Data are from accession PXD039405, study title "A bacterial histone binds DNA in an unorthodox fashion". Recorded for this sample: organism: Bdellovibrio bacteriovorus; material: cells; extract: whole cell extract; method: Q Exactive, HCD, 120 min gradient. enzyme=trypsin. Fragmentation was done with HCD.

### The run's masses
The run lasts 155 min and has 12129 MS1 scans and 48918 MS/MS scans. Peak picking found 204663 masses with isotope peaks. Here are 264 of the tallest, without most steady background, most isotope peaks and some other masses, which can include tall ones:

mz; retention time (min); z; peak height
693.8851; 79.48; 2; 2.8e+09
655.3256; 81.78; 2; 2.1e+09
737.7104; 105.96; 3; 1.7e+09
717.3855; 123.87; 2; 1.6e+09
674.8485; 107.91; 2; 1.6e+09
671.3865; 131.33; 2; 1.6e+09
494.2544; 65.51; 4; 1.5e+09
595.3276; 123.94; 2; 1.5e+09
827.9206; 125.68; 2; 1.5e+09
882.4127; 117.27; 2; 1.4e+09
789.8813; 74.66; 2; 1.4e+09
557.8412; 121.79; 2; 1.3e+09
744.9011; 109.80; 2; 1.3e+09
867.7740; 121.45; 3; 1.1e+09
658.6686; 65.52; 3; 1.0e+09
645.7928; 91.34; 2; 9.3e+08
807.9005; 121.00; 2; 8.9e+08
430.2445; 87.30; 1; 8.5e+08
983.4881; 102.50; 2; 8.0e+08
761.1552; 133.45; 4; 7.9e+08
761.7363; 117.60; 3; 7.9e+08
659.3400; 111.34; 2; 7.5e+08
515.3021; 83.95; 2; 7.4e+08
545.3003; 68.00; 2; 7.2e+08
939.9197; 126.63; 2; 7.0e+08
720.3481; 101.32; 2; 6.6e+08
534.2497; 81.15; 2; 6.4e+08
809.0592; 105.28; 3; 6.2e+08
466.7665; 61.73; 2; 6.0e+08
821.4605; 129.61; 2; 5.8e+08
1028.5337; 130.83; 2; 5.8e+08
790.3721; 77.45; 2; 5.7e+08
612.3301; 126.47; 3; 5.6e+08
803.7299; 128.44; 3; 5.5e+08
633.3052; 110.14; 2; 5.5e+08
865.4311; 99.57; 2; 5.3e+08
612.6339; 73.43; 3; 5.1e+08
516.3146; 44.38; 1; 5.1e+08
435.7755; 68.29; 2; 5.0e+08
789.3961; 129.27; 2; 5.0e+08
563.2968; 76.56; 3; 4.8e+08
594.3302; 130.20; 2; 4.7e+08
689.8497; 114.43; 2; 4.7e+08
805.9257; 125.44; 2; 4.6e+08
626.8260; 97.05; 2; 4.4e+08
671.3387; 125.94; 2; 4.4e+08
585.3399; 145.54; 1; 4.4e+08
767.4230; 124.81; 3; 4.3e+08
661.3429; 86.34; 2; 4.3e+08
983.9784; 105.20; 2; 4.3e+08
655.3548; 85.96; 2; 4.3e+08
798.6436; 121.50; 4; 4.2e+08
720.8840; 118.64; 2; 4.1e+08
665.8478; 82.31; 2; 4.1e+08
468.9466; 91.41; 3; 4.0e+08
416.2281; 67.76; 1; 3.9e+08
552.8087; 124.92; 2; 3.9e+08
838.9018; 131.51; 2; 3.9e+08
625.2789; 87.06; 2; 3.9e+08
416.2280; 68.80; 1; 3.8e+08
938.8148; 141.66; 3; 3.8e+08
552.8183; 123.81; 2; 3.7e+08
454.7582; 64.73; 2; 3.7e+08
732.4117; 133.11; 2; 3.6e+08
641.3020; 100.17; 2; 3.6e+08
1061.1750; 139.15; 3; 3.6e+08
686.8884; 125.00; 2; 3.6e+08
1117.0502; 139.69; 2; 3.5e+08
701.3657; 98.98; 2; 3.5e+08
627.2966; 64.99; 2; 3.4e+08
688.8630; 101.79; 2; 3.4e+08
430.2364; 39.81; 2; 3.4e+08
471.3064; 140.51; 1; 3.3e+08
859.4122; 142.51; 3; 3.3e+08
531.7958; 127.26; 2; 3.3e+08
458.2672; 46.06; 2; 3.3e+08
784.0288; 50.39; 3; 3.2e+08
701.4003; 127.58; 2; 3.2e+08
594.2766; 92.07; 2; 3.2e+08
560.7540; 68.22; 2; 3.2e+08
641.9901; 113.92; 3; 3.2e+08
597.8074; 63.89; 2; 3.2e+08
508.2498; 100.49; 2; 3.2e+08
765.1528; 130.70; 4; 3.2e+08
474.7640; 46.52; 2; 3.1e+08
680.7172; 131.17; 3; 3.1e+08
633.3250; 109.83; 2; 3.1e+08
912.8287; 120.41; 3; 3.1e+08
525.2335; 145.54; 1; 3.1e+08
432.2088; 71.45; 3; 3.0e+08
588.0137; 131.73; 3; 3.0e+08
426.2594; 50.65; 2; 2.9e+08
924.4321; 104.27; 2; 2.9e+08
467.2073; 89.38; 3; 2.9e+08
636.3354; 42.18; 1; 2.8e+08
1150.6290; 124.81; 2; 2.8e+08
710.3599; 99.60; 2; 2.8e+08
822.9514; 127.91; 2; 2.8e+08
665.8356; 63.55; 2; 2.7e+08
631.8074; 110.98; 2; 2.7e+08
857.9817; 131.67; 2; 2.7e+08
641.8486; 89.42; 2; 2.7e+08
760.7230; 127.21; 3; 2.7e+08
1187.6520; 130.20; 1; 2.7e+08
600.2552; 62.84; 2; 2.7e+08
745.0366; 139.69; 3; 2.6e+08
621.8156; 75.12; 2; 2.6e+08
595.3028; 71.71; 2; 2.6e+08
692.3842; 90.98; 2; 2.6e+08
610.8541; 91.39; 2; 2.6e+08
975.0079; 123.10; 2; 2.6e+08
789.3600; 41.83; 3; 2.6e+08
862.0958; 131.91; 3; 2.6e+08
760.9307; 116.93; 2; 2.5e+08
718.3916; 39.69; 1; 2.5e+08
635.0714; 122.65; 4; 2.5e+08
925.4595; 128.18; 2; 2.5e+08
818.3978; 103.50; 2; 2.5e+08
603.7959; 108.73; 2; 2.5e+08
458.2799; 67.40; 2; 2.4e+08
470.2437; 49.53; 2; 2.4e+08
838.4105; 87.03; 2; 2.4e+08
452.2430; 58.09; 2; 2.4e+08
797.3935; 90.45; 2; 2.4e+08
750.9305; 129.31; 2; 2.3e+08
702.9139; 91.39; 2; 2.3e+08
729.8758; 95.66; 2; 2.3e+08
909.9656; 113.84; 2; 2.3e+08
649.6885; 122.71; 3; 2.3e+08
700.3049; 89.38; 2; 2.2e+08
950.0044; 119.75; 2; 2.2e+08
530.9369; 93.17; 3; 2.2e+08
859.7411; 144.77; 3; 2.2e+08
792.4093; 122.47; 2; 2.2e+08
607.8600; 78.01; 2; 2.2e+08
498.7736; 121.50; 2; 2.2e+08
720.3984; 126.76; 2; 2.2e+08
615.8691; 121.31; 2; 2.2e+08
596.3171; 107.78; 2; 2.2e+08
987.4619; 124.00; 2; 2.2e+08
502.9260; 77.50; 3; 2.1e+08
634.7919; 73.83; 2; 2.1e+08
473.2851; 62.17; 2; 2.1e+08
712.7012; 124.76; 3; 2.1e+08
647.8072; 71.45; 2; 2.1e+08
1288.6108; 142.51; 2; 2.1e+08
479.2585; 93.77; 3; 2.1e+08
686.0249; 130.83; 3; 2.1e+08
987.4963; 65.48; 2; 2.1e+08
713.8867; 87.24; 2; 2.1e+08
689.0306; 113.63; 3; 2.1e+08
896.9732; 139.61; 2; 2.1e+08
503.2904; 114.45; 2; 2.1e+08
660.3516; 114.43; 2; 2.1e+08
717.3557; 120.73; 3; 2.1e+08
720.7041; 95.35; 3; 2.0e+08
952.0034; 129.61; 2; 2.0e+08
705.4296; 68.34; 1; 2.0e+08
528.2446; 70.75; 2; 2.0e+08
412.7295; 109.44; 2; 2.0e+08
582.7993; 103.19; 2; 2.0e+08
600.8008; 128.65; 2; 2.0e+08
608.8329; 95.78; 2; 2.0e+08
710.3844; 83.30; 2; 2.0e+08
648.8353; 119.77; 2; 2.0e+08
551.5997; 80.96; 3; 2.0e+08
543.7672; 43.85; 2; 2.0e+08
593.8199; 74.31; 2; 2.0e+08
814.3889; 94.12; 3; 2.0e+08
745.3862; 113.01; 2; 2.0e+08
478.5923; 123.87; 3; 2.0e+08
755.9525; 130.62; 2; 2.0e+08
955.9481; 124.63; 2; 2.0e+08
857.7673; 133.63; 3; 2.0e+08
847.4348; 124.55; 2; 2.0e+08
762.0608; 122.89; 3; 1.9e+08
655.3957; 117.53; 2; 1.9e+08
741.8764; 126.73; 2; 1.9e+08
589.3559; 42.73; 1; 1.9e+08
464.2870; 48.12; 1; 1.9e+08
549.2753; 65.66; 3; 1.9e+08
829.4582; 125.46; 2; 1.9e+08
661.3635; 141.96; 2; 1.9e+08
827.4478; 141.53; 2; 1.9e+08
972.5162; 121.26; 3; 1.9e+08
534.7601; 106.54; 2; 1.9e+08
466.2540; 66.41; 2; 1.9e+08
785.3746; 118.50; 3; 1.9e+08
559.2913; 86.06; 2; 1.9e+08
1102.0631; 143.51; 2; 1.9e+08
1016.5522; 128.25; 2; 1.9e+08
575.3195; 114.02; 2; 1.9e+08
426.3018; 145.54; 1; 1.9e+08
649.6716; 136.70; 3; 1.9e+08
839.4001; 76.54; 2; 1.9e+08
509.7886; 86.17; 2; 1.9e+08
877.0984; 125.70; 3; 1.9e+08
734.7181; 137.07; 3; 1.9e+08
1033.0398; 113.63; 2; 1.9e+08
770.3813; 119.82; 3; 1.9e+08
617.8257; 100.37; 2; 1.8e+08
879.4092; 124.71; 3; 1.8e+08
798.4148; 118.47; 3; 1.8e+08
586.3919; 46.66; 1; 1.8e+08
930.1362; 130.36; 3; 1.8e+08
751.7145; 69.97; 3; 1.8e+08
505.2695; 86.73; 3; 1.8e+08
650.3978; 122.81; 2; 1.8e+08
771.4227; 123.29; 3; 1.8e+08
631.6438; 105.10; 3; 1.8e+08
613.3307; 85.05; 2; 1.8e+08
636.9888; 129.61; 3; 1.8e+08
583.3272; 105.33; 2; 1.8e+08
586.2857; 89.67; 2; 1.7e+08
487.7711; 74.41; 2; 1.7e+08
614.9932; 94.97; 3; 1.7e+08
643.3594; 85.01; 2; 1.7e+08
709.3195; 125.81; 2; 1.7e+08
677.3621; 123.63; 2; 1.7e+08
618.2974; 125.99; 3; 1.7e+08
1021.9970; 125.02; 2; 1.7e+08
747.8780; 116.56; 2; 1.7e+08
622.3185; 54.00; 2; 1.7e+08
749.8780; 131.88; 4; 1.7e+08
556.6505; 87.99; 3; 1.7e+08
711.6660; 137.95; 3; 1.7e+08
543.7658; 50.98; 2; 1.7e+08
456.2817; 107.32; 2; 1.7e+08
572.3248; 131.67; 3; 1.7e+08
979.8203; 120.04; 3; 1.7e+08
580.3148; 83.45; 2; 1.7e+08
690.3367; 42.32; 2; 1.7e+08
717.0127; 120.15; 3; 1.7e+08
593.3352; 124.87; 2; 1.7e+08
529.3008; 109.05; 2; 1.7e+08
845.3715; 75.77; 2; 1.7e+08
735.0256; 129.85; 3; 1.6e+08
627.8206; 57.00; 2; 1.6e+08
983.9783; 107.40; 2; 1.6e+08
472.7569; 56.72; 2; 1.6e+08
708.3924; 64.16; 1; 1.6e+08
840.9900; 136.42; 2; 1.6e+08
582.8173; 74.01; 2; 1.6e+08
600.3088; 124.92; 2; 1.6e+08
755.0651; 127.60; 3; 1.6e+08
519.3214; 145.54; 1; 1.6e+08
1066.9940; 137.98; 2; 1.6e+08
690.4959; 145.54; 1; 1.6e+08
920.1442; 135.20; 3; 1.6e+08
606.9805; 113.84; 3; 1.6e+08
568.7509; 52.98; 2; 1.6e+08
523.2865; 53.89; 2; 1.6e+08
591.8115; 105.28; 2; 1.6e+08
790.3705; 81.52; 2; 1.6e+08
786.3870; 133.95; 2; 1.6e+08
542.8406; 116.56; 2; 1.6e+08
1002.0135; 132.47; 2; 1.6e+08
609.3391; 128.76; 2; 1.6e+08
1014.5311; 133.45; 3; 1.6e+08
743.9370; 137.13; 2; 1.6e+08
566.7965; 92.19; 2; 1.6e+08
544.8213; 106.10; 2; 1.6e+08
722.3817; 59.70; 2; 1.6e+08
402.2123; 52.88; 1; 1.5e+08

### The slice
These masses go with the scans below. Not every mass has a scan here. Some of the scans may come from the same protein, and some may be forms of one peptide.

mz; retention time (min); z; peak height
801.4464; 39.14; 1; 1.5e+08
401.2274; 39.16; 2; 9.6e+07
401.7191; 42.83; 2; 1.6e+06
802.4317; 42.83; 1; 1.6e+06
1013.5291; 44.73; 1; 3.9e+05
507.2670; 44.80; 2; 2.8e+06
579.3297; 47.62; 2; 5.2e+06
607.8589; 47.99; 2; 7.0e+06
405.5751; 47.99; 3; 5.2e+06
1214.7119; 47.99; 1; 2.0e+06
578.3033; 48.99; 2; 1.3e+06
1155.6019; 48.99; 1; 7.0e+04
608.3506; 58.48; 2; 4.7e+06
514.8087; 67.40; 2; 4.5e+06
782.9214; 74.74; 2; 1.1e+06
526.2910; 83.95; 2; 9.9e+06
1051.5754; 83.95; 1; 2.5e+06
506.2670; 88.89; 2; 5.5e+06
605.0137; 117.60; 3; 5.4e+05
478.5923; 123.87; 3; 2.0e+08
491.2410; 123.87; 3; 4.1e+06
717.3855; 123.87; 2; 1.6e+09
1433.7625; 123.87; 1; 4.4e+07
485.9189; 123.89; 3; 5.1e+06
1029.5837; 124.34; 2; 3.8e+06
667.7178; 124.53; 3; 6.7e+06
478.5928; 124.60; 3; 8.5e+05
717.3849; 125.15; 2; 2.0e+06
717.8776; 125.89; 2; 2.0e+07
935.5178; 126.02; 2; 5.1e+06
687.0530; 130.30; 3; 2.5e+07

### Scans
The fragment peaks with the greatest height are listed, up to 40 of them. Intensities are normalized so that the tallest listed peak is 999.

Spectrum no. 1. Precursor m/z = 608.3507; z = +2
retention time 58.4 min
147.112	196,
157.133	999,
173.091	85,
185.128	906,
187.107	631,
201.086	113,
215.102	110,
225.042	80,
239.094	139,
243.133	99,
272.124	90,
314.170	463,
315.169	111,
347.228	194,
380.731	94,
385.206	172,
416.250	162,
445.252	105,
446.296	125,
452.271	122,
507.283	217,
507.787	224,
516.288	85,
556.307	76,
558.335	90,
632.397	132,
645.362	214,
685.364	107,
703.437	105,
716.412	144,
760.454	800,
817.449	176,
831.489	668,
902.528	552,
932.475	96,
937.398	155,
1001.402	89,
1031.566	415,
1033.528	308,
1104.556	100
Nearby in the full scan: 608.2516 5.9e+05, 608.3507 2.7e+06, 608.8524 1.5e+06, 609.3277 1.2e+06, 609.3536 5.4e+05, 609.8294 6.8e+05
Match: ALEAAGAK(cm)VTVK, leaning, 75%; alternatively another sequence or form, doubtful, 25%
Fragment matches: y1 at 147.112, y3 at 347.228, y4 at 446.296, y5 at 632.397, y6 at 703.437, y7 at 760.454, y7^2 at 380.731, y8 at 831.489, y8^2 at 416.250, y9 at 902.528, y10 at 1031.566, y10^2 at 516.288, b2 at 185.128, b3 at 314.170, b4 at 385.206, y10-H2O^2 at 507.283, a2 at 157.133, internal EA-CO at 173.091, internal EA at 201.086, internal LE at 243.133, internal EAA at 272.124, y10-H2O^2 iso1 at 507.787

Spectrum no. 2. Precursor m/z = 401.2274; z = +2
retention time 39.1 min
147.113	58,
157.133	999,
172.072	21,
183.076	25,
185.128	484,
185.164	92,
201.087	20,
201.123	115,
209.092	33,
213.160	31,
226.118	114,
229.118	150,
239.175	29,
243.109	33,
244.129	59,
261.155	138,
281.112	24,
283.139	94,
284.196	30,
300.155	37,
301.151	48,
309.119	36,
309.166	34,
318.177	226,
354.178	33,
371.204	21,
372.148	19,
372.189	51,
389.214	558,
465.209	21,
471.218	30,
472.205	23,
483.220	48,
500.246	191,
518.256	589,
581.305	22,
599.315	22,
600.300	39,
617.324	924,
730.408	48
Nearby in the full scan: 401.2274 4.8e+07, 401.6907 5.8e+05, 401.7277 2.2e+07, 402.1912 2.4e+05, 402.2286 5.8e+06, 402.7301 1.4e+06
Match: ALVEAGNK, confident, 99%
Fragment matches: y1 at 147.113, y2 at 261.155, y3 at 318.177, y4 at 389.214, y5 at 518.256, y6 at 617.324, y6^2 at 309.166, y7 at 730.408, b2 at 185.128, b3 at 284.196, y2-NH3 at 244.129, y3-NH3 at 301.151, y4-H2O at 371.204, y4-NH3 at 372.189, y5-H2O at 500.246, y6-H2O at 599.315, y6-NH3 at 600.300, a2 at 157.133, internal GN at 172.072, internal EA-H2O at 183.076, internal LV-CO at 185.164, internal EA at 201.087, internal VE-CO at 201.123, internal LV at 213.160, internal VE at 229.118, internal AGN at 243.109, internal VEA at 300.155, internal EAGN at 372.148

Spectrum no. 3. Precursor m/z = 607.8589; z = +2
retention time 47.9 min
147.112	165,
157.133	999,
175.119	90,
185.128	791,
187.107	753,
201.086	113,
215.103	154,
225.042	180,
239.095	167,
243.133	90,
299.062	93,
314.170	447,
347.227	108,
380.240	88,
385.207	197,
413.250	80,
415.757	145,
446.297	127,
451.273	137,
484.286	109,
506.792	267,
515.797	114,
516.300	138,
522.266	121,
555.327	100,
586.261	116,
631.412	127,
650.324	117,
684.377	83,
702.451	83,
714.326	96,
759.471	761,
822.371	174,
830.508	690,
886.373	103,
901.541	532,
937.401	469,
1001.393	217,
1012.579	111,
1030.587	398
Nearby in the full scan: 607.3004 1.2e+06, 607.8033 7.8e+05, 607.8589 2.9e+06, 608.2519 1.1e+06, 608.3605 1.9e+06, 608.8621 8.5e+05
Match: ALEAAGAK(cam)VTVK, fairly confident, 90%
Fragment matches: y1 at 147.112, y3 at 347.227, y4 at 446.297, y5 at 631.412, y6 at 702.451, y7 at 759.471, y7^2 at 380.240, y8 at 830.508, y8^2 at 415.757, y9 at 901.541, y9^2 at 451.273, y10 at 1030.587, y10^2 at 515.797, b2 at 185.128, b3 at 314.170, b4 at 385.207, y10-H2O at 1012.579, y10-H2O^2 at 506.792, a2 at 157.133, internal EA at 201.086, internal LE at 243.133, internal GAK(cam)V at 413.250, y10^2 iso1 at 516.300

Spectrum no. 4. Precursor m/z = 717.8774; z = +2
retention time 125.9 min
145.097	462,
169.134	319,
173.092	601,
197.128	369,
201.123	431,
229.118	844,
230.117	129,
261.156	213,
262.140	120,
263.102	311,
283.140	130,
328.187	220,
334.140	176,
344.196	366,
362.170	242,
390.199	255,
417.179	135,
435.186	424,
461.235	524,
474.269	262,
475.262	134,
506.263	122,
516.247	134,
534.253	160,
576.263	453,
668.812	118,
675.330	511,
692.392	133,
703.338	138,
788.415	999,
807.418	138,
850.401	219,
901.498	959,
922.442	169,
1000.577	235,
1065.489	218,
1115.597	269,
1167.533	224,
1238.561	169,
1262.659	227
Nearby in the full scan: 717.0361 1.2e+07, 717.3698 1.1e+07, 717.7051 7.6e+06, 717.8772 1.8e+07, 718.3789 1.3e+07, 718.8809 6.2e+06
Match: TAFDVILVDAGAN(deam)K, fairly confident, 95%
Fragment matches: y2 at 262.140, y4 at 390.199, y5 at 461.235, y6 at 576.263, y7 at 675.330, y8 at 788.415, y9 at 901.498, y10 at 1000.577, y11 at 1115.597, y12 at 1262.659, b2 at 173.092, b4 at 435.186, b5 at 534.253, b4-H2O at 417.179, b5-H2O at 516.247, a2 at 145.097, a5 at 506.263, internal FD at 263.102, internal DVI at 328.187, internal AFD at 334.140, internal FDV at 362.170

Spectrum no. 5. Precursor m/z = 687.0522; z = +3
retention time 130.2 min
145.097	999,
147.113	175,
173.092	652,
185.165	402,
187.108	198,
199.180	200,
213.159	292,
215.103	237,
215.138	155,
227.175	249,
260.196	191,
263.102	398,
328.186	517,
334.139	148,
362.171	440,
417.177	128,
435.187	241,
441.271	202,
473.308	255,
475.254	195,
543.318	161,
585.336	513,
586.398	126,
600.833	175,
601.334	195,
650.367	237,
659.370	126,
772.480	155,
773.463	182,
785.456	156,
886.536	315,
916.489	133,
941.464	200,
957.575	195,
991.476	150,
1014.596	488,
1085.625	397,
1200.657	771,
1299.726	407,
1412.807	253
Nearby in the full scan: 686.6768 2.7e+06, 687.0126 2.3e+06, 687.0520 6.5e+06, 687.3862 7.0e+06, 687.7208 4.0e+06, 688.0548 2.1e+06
Compared with scan 4, the neutral mass is about 624.39 Da heavier. The peaks in common include that scan's b2 and b4. Shifted by that mass: scan 4's y2 to 886.536 (y7 here), y4 to 1014.596 (y9 here), y5 to 1085.625 (y10 here), y6 to 1200.657 (y11 here), y7 to 1299.726 (y12 here).
Match: TAFDVILVDAGANK(cm)INVIK, leaning, 75%; alternatively another sequence or form, doubtful, 25%
Fragment matches: y1 at 147.113, y2 at 260.196, y4 at 473.308, y5 at 586.398, y7 at 886.536, y8 at 957.575, y9 at 1014.596, y10 at 1085.625, y10^2 at 543.318, y11 at 1200.657, y11^2 at 600.833, y12 at 1299.726, y12^2 at 650.367, y13 at 1412.807, b2 at 173.092, b4 at 435.187, b4-H2O at 417.177, a2 at 145.097, internal VI-CO at 185.165, internal DV-CO at 187.108, internal IL-CO at 199.180, internal VI at 213.159, internal DV at 215.103, internal IL at 227.175, internal FD at 263.102, internal DVI at 328.186, internal AFD at 334.139, internal FDV at 362.171, internal DVIL at 441.271, internal FDVI at 475.254, y11^2 iso1 at 601.334

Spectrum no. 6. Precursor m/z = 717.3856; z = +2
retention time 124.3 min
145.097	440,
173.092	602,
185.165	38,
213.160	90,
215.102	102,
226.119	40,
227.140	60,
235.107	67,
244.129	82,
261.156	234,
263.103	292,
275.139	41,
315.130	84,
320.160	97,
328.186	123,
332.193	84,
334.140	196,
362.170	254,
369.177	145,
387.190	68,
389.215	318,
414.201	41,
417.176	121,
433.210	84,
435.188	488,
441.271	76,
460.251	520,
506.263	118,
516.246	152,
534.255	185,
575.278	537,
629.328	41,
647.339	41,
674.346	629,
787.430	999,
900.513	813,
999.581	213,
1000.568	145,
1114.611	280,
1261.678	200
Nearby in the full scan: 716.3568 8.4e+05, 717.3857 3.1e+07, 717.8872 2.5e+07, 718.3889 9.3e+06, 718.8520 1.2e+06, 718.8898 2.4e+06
Compared with scan 4, the neutral mass is about 0.98 Da lighter. Shared peaks include that scan's b2, b4 and b5. Shifted by that mass: that scan's y2 to 261.156, y4 to 389.215, y5 to 460.251, y6 to 575.278, y7 to 674.346.
Match: TAFDVILVDAGANK, confident, 99%
Fragment matches: y2 at 261.156, y3 at 332.193, y4 at 389.215, y5 at 460.251, y6 at 575.278, y7 at 674.346, y8 at 787.430, y9 at 900.513, y10 at 999.581, y11 at 1114.611, y12 at 1261.678, b2 at 173.092, b3 at 320.160, b4 at 435.188, b5 at 534.255, b6 at 647.339, y2-NH3 at 244.129, b4-H2O at 417.176, b5-H2O at 516.246, b6-H2O at 629.328, a2 at 145.097, a5 at 506.263, internal VI-CO at 185.165, internal VI at 213.160, internal DV at 215.102, internal FD-CO at 235.107, internal FD at 263.103, internal DAGA at 315.130, internal DVI at 328.186, internal AFD at 334.140, internal FDV at 362.170, internal AFDV at 433.210, internal DVIL at 441.271

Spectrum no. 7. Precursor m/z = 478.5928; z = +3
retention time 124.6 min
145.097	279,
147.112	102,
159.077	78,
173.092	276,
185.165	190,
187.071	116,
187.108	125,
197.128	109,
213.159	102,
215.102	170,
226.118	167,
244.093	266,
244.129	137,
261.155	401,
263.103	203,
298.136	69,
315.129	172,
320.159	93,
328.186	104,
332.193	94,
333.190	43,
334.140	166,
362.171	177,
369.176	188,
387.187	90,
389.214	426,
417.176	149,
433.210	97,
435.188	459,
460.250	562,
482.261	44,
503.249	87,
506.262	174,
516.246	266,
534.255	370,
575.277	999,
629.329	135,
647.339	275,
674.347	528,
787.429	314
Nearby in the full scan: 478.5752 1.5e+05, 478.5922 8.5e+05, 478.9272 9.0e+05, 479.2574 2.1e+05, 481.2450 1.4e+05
Same neutral mass as scan 6, at another charge and at about the same time. The peaks in common include that scan's b6, y2, y3, y4, y5, y6, y7 and y8.
Match: TAFDVILVDAGANK, confident, 99%
Fragment matches: y1 at 147.112, y2 at 261.155, y3 at 332.193, y4 at 389.214, y5 at 460.250, y6 at 575.277, y7 at 674.347, y8 at 787.429, b2 at 173.092, b3 at 320.159, b4 at 435.188, b5 at 534.255, b6 at 647.339, y2-NH3 at 244.129, b4-H2O at 417.176, b5-H2O at 516.246, b6-H2O at 629.329, a2 at 145.097, a5 at 506.262, internal DA-CO at 159.077, internal VI-CO at 185.165, internal DA at 187.071, internal DV-CO at 187.108, internal VI at 213.159, internal DV at 215.102, internal DAG at 244.093, internal FD at 263.103, internal DAGA at 315.129, internal DVI at 328.186, internal AFD at 334.140, internal FDV at 362.171, internal AFDV at 433.210

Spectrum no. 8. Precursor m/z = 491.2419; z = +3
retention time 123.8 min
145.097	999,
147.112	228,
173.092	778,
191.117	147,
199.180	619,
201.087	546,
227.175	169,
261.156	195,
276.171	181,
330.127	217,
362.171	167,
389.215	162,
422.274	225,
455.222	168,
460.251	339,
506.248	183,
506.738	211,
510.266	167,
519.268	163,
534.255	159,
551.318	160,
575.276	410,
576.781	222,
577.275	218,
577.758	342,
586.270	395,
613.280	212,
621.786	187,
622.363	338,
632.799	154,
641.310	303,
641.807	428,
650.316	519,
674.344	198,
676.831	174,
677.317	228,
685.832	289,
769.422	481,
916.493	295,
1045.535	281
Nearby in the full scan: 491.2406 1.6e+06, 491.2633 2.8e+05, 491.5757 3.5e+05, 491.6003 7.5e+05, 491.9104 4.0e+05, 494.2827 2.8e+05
Match: no peptide assigned

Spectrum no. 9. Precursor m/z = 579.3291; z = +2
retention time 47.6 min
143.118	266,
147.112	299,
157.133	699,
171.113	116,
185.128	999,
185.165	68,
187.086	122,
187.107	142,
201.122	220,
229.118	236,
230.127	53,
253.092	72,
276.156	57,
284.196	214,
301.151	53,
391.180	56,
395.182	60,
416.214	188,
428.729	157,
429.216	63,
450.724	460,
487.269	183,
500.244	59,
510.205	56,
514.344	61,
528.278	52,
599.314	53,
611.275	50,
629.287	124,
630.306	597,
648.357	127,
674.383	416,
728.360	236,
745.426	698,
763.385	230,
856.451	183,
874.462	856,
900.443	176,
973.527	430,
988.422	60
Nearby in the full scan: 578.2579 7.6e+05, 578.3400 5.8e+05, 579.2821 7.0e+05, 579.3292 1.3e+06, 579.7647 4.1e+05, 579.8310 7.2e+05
Compared with scan 2, the neutral mass is about 356.20 Da heavier. Recurring here: scan 2's b2, b3 and y1. Shifted by that mass, divided by the ion's charge: that scan's y3 to 674.383 (y6 here), y4 to 745.426 (y7 here), y5 to 874.462 (y8 here), y6 to 973.527 (y9 here), y6^2 to 487.269 (y9^2 here).
Match: ALVEAGNK(cm)AVK, leaning, 65%; alternatively another sequence or form, doubtful, 35%
Fragment matches: y1 at 147.112, y6 at 674.383, y7 at 745.426, y8 at 874.462, y9 at 973.527, y9^2 at 487.269, b2 at 185.128, b3 at 284.196, y8-H2O at 856.451, y8-H2O^2 at 428.729, a2 at 157.133, internal AV-CO at 143.118, internal AV at 171.113, internal VE-CO at 201.122, internal VE at 229.118, internal NK(cm) at 301.151

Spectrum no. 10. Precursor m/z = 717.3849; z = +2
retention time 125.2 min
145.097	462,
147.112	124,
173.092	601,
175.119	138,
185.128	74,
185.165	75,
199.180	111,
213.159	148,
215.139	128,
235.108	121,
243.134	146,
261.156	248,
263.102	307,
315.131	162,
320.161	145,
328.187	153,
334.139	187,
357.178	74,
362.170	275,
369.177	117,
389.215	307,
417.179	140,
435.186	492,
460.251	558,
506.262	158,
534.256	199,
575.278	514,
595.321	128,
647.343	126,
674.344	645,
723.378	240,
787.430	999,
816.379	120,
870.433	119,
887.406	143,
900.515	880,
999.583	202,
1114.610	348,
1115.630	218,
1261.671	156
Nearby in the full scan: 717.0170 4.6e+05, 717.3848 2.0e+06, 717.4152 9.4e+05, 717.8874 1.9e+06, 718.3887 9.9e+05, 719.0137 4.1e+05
The same neutral mass as scan 7, in a different charge state. The peaks in common include scan 7's b6, y1, y2, y4, y5, y6, y7 and y8.
Match: TAFDVILVDAGANK, confident, 99%
Fragment matches: y1 at 147.112, y2 at 261.156, y4 at 389.215, y5 at 460.251, y6 at 575.278, y7 at 674.344, y8 at 787.430, y9 at 900.515, y10 at 999.583, y11 at 1114.610, y12 at 1261.671, b2 at 173.092, b3 at 320.161, b4 at 435.186, b5 at 534.256, b6 at 647.343, b4-H2O at 417.179, a2 at 145.097, a5 at 506.262, internal VI-CO at 185.165, internal VI at 213.159, internal FD-CO at 235.108, internal FD at 263.102, internal DAGA at 315.131, internal DVI at 328.187, internal AFD at 334.139, internal FDV at 362.170

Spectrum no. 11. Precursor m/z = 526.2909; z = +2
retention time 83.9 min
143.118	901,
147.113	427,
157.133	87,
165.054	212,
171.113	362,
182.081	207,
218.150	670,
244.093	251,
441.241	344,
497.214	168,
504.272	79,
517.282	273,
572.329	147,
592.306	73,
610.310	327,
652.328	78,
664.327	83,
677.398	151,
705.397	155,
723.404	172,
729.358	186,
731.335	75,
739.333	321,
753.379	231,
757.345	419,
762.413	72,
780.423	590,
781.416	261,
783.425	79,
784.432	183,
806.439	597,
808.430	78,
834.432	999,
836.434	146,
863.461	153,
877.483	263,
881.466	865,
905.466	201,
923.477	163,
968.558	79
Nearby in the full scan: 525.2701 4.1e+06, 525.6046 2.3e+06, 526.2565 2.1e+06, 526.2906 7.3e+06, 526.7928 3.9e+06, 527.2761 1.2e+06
Match: GLTGLGLAEAK, carrying a sodium ion in place of a proton (+21.982 Da) at an undetermined site, fairly confident, 90%
Fragment matches: y1 at 147.113, y2 at 218.150, y6 at 610.310, y7 at 723.404, y8 at 780.423, y9 at 881.466, y9^2 at 441.241, b2 at 171.113, b9 at 834.432, b10 at 905.466, y6-H2O at 592.306, y7-H2O at 705.397, y8-H2O at 762.413, y9-H2O at 863.461, a2 at 143.118, a9 at 806.439, p-H2O^2 at 517.282

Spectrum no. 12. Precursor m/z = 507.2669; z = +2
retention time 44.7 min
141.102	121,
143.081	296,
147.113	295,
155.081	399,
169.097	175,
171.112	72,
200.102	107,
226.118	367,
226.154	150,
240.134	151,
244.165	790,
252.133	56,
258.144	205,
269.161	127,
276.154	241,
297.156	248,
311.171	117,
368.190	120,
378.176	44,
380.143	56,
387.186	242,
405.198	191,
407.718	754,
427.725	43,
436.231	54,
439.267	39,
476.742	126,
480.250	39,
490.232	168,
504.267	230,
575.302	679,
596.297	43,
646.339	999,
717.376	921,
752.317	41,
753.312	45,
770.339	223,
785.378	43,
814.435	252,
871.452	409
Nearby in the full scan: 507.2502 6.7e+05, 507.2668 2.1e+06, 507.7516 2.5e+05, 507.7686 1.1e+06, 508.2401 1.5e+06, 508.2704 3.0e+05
Match: AAGPAAAVEEK, confident, 99%
Fragment matches: y1 at 147.113, y2 at 276.154, y3 at 405.198, y4 at 504.267, y5 at 575.302, y6 at 646.339, y7 at 717.376, y8 at 814.435, y8^2 at 407.718, y9 at 871.452, y9^2 at 436.231, b2 at 143.081, b3 at 200.102, b4 at 297.156, b5 at 368.190, y2-H2O at 258.144, y3-H2O at 387.186, a4 at 269.161, internal PA-CO at 141.102, internal GP at 155.081, internal PA at 169.097, internal AV at 171.112, internal AGP at 226.118, internal PAA at 240.134, internal PAAA at 311.171

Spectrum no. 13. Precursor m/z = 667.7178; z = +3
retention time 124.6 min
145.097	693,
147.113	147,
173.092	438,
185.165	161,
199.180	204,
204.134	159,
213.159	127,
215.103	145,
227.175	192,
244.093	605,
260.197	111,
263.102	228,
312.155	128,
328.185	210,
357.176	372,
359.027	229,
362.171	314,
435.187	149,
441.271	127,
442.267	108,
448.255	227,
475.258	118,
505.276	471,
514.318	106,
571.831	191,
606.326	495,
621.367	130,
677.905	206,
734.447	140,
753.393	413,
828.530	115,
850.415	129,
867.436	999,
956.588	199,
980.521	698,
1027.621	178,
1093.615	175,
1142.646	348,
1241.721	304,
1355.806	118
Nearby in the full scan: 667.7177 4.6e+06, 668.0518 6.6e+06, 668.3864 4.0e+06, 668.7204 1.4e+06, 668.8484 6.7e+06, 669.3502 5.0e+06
Compared with scan 6, the neutral mass is about 567.37 Da heavier. The peaks in common include scan 6's b2 and b4. Moved by the same mass: that scan's y2 to 828.530 (y7 here), y4 to 956.588 (y9 here), y5 to 1027.621 (y10 here), y6 to 1142.646 (y11 here), y7 to 1241.721 (y12 here).
Match: TAFDVILVDAGANKINVIK, confident, 99%
Fragment matches: y1 at 147.113, y2 at 260.197, y7 at 828.530, y9 at 956.588, y10 at 1027.621, y10^2 at 514.318, y11 at 1142.646, y11^2 at 571.831, y12 at 1241.721, y12^2 at 621.367, y13^2 at 677.905, y14^2 at 734.447, b2 at 173.092, b4 at 435.187, a2 at 145.097, internal DAG at 244.093, internal DVI at 328.185, internal FDV at 362.171, internal DVIL at 441.271, internal FDVI at 475.258

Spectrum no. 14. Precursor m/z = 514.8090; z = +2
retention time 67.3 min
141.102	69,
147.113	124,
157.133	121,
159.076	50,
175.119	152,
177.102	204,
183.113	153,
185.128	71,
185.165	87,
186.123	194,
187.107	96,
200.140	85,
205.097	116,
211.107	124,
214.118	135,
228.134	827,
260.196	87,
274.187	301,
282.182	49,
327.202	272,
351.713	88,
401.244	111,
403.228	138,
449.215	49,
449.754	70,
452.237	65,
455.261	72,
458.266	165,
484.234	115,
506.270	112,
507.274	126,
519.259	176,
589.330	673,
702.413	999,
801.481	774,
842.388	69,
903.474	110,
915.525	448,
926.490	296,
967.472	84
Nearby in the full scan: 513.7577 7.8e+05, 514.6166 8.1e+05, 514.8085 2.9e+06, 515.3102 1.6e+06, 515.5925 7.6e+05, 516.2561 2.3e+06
Match: INVIK(cm)EVR, leaning, 75%; alternatively another sequence or form, doubtful, 25%
Fragment matches: y1 at 175.119, y2 at 274.187, y3 at 403.228, y4 at 589.330, y5 at 702.413, y5^2 at 351.713, y6 at 801.481, y6^2 at 401.244, y7 at 915.525, y7^2 at 458.266, b2 at 228.134, b3 at 327.202, y7-NH3^2 at 449.754, b2-NH3 at 211.107, a2 at 200.140, internal NV-CO at 186.123, internal NV at 214.118

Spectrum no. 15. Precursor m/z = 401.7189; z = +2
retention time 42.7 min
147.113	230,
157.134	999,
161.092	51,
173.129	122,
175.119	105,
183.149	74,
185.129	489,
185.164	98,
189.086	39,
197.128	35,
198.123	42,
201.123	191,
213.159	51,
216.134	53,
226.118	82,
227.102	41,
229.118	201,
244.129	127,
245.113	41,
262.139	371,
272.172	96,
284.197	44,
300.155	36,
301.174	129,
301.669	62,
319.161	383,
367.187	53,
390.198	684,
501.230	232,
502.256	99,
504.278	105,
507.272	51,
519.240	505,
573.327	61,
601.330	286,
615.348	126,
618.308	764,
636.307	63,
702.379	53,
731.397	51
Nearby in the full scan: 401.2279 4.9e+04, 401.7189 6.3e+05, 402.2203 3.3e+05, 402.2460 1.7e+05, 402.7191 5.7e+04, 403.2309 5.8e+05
Compared with scan 2, the neutral mass is about 0.98 Da heavier. The peaks in common include that scan's b2, b3 and y1. Moved by the same mass: that scan's y2 to 262.139, y3 to 319.161, y4 to 390.198, y5 to 519.240, y6 to 618.308.
Match: ALVEAGN(deam)K, confident, 98%
Fragment matches: y1 at 147.113, y2 at 262.139, y3 at 319.161, y4 at 390.198, y5 at 519.240, y6 at 618.308, y7 at 731.397, b2 at 185.129, b3 at 284.197, y2-H2O at 244.129, y2-NH3 at 245.113, y5-H2O at 501.230, a2 at 157.134, internal LV-CO at 185.164, internal VE-CO at 201.123, internal LV at 213.159, internal VE at 229.118, internal VEA at 300.155

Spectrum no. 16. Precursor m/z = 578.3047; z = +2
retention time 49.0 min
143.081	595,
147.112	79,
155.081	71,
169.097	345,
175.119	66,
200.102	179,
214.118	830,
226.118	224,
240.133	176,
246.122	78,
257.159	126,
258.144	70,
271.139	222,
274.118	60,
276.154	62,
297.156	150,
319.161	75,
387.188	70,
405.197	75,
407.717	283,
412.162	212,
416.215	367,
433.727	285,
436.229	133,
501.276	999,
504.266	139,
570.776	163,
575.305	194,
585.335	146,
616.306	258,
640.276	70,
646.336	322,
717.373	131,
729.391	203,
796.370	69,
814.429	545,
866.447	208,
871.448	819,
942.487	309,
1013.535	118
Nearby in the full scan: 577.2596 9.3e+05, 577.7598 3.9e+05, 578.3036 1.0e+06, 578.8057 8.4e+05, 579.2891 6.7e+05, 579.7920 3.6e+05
Relative to scan 12, the neutral mass is about 142.08 Da heavier. The peaks in common include that scan's y4, y5, y6, y7, y8, y8^2, y9 and y9^2.
Match: AAAAGPAAAVEEK, confident, 99%
Fragment matches: y1 at 147.112, y2 at 276.154, y3 at 405.197, y4 at 504.266, y5 at 575.305, y6 at 646.336, y7 at 717.373, y8 at 814.429, y8^2 at 407.717, y9 at 871.448, y9^2 at 436.229, y10 at 942.487, y11 at 1013.535, b2 at 143.081, b3 at 214.118, y2-H2O at 258.144, y3-H2O at 387.188, internal GP at 155.081, internal PA at 169.097, internal AAG at 200.102, internal AGP at 226.118, internal PAA at 240.133, internal AAAG at 271.139, internal AAGP at 297.156

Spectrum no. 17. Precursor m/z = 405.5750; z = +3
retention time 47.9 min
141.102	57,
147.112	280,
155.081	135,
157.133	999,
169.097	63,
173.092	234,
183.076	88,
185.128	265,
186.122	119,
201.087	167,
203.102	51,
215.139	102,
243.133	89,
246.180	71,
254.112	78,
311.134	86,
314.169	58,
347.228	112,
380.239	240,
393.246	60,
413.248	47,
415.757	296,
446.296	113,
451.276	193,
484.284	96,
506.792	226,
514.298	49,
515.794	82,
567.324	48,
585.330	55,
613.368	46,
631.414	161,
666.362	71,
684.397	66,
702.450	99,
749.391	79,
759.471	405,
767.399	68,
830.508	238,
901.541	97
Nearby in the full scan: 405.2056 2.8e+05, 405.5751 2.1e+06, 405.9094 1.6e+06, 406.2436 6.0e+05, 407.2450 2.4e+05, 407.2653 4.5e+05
The same neutral mass as scan 3, in a different charge state and at about the same time. Shared peaks include scan 3's y6, y7, y7^2, y8, y8^2, y9, y9^2 and y10^2.
Match: ALEAAGAK(cam)VTVK, fairly confident, 90%
Fragment matches: y1 at 147.112, y2 at 246.180, y3 at 347.228, y4 at 446.296, y5 at 631.414, y6 at 702.450, y7 at 759.471, y7^2 at 380.239, y8 at 830.508, y8^2 at 415.757, y9 at 901.541, y9^2 at 451.276, y10^2 at 515.794, b2 at 185.128, b3 at 314.169, y4-NH3^2 at 215.139, y10-H2O^2 at 506.792, a2 at 157.133, internal EA-CO at 173.092, internal EA-H2O at 183.076, internal EA at 201.087, internal LE at 243.133, internal GAK(cam)V at 413.248

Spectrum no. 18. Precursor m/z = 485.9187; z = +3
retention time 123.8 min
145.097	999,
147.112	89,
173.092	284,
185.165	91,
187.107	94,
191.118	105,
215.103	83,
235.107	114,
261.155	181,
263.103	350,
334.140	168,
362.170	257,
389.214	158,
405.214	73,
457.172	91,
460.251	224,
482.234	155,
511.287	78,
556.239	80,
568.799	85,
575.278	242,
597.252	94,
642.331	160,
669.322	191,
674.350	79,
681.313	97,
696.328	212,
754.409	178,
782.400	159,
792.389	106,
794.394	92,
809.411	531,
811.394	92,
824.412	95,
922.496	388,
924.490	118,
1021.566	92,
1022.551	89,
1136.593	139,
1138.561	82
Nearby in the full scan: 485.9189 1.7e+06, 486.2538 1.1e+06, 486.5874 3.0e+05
Match: none found

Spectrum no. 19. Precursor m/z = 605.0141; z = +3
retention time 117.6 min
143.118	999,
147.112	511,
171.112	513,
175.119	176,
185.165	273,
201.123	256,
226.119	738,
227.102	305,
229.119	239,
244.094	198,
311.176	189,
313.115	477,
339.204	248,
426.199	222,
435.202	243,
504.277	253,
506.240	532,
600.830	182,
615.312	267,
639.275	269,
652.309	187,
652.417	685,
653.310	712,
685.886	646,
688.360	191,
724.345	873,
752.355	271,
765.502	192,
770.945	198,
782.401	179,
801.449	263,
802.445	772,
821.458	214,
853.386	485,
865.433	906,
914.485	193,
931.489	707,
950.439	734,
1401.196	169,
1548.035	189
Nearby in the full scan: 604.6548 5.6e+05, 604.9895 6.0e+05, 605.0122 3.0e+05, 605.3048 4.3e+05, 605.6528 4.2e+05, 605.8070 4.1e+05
Match: GLTGLGLAEAKALVEAGNK selected as M+1, fairly confident, 90%
Fragment matches: y1 at 147.112, y8 at 801.449, y12^2 at 600.830, y14^2 at 685.886, y16^2 at 770.945, y17^2 at 821.458, b2 at 171.112, a2 at 143.118, y8 iso1 at 802.445

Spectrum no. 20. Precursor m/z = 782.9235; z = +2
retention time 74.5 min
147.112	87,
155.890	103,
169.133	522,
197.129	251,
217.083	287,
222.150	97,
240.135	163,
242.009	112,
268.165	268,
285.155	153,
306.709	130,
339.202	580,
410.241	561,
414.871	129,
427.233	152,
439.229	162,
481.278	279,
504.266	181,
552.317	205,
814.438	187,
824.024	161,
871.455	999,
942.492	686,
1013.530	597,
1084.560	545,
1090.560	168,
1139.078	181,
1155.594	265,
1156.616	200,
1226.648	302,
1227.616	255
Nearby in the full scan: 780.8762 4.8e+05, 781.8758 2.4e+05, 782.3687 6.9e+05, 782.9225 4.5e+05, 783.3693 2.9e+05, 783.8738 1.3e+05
Relative to scan 16, the neutral mass is about 409.24 Da heavier. Recurring here: scan 16's y1, y4, y8, y9, y10 and y11. Shifted by that mass: scan 16's b2 to 552.317 (b7 here).
Match: AAPVAAAAAGPAAAVEEK, confident, 99%
Fragment matches: y1 at 147.112, y4 at 504.266, y8 at 814.438, y9 at 871.455, y10 at 942.492, y11 at 1013.530, y12 at 1084.560, y13 at 1155.594, y14 at 1226.648, b3 at 240.135, b4 at 339.202, b5 at 410.241, b6 at 481.278, b7 at 552.317, internal PV-CO at 169.133, internal PV at 197.129, internal APV at 268.165, internal AAAA at 285.155

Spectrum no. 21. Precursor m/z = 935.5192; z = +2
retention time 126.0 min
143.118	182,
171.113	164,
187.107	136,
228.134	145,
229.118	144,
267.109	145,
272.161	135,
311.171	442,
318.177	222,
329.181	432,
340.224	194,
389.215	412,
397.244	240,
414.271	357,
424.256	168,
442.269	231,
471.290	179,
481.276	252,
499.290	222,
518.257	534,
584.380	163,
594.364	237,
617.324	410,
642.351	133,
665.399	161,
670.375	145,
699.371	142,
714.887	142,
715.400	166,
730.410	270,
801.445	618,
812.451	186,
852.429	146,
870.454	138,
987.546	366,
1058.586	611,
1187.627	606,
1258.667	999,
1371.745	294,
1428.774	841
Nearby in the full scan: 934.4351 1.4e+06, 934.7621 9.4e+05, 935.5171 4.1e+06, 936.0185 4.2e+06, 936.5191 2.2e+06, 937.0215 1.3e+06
Against scan 2, this peptide measures about 1068.58 Da heavier. Recurring here: scan 2's y3, y4, y5, y6 and y7.
Match: GLTGLGLAEAK(cm)ALVEAGNK, leaning, 75%; alternatively another sequence or form, doubtful, 25%
Fragment matches: y3 at 318.177, y4 at 389.215, y5 at 518.257, y6 at 617.324, y7 at 730.410, y8 at 801.445, y9 at 987.546, y10 at 1058.586, y11 at 1187.627, y12 at 1258.667, y13 at 1371.745, y14 at 1428.774, y14^2 at 714.887, b2 at 171.113, b3 at 272.161, b4 at 329.181, b5 at 442.269, b6 at 499.290, b9 at 812.451, b4-H2O at 311.171, b5-H2O at 424.256, b6-H2O at 481.276, b7-H2O at 594.364, b8-H2O at 665.399, a2 at 143.118, a5 at 414.271, a6 at 471.290, internal GLG at 228.134, internal VE at 229.118

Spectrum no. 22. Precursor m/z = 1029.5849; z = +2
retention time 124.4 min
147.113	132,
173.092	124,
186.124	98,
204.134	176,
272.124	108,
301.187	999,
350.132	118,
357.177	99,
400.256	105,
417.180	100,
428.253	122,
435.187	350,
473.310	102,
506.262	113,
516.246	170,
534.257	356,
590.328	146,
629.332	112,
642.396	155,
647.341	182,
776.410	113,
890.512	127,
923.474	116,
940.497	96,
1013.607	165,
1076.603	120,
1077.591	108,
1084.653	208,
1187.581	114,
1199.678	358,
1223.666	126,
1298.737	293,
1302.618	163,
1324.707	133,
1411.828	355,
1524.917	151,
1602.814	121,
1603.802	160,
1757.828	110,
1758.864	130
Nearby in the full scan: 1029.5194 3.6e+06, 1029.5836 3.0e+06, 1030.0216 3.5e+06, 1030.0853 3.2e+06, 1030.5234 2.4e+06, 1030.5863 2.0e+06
Relative to scan 13, the neutral mass is about 57.02 Da heavier. Recurring here: that scan's b2, b4 and y1. Shifted by that mass: scan 13's y9 to 1013.607, y10 to 1084.653, y11 to 1199.678, y12 to 1298.737.
Match: TAFDVILVDAGANK(cam)INVIK, leaning, 65%; alternatively another sequence or form, doubtful, 35%
Fragment matches: y1 at 147.113, y4 at 473.310, y9 at 1013.607, y10 at 1084.653, y11 at 1199.678, y12 at 1298.737, y13 at 1411.828, y14 at 1524.917, b2 at 173.092, b4 at 435.187, b5 at 534.257, b6 at 647.341, b4-H2O at 417.180, b5-H2O at 516.246, b6-H2O at 629.332, a5 at 506.262

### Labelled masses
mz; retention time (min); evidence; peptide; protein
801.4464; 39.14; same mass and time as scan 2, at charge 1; ALVEAGNK; rplL
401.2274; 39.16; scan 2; ALVEAGNK; rplL
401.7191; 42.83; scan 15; ALVEAGN(deam)K; rplL
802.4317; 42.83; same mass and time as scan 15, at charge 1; ALVEAGN(deam)K; rplL
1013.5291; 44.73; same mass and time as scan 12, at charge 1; AAGPAAAVEEK; rplL
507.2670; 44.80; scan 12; AAGPAAAVEEK; rplL
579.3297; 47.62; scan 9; ALVEAGNK(cm)AVK (uncertain); rplL, if the peptide is right
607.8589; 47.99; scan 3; ALEAAGAK(cam)VTVK; rplL
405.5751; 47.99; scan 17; ALEAAGAK(cam)VTVK; rplL
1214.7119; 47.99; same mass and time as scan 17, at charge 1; ALEAAGAK(cam)VTVK; rplL
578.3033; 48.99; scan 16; AAAAGPAAAVEEK; rplL
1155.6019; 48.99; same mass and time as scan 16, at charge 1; AAAAGPAAAVEEK; rplL
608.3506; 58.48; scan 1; ALEAAGAK(cm)VTVK (uncertain); rplL, if the peptide is right
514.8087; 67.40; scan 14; INVIK(cm)EVR (uncertain); rplL, if the peptide is right
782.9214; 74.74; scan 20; AAPVAAAAAGPAAAVEEK; rplL
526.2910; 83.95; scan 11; GLTGLGLAEAK with a sodium ion in place of a proton (+21.982 Da); the site is not settled; rplL
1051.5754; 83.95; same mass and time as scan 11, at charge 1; GLTGLGLAEAK, carrying a sodium ion in place of a proton (+21.982 Da) at an undetermined site; rplL
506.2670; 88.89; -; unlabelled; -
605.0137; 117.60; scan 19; GLTGLGLAEAKALVEAGNK selected as M+1; rplL
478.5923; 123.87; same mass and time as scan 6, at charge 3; TAFDVILVDAGANK; rplL
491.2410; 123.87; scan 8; unlabelled; -
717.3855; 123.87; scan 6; TAFDVILVDAGANK; rplL
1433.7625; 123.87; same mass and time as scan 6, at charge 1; TAFDVILVDAGANK; rplL
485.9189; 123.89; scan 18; unlabelled; -
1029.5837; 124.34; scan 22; TAFDVILVDAGANK(cam)INVIK (uncertain); rplL, if the peptide is right
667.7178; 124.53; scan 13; TAFDVILVDAGANKINVIK; rplL
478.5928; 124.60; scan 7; TAFDVILVDAGANK; rplL
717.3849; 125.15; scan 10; TAFDVILVDAGANK; rplL
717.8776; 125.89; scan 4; TAFDVILVDAGAN(deam)K; rplL
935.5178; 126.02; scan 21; GLTGLGLAEAK(cm)ALVEAGNK (uncertain); rplL, if the peptide is right
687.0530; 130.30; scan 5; TAFDVILVDAGANK(cm)INVIK (uncertain); rplL, if the peptide is right

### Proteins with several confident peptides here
- Scans 2, 3, 4, 6, 7, 10, 11, 12, 13, 15, 16, 17, 19 and 20: 9 peptides of Large ribosomal subunit protein bL12 (rplL, Q6MJ06). These scans cover residues 36-72, 76-94 and 111-122 of its 122 residues. Scans 1, 5, 9, 14, 21 and 22 may belong here too.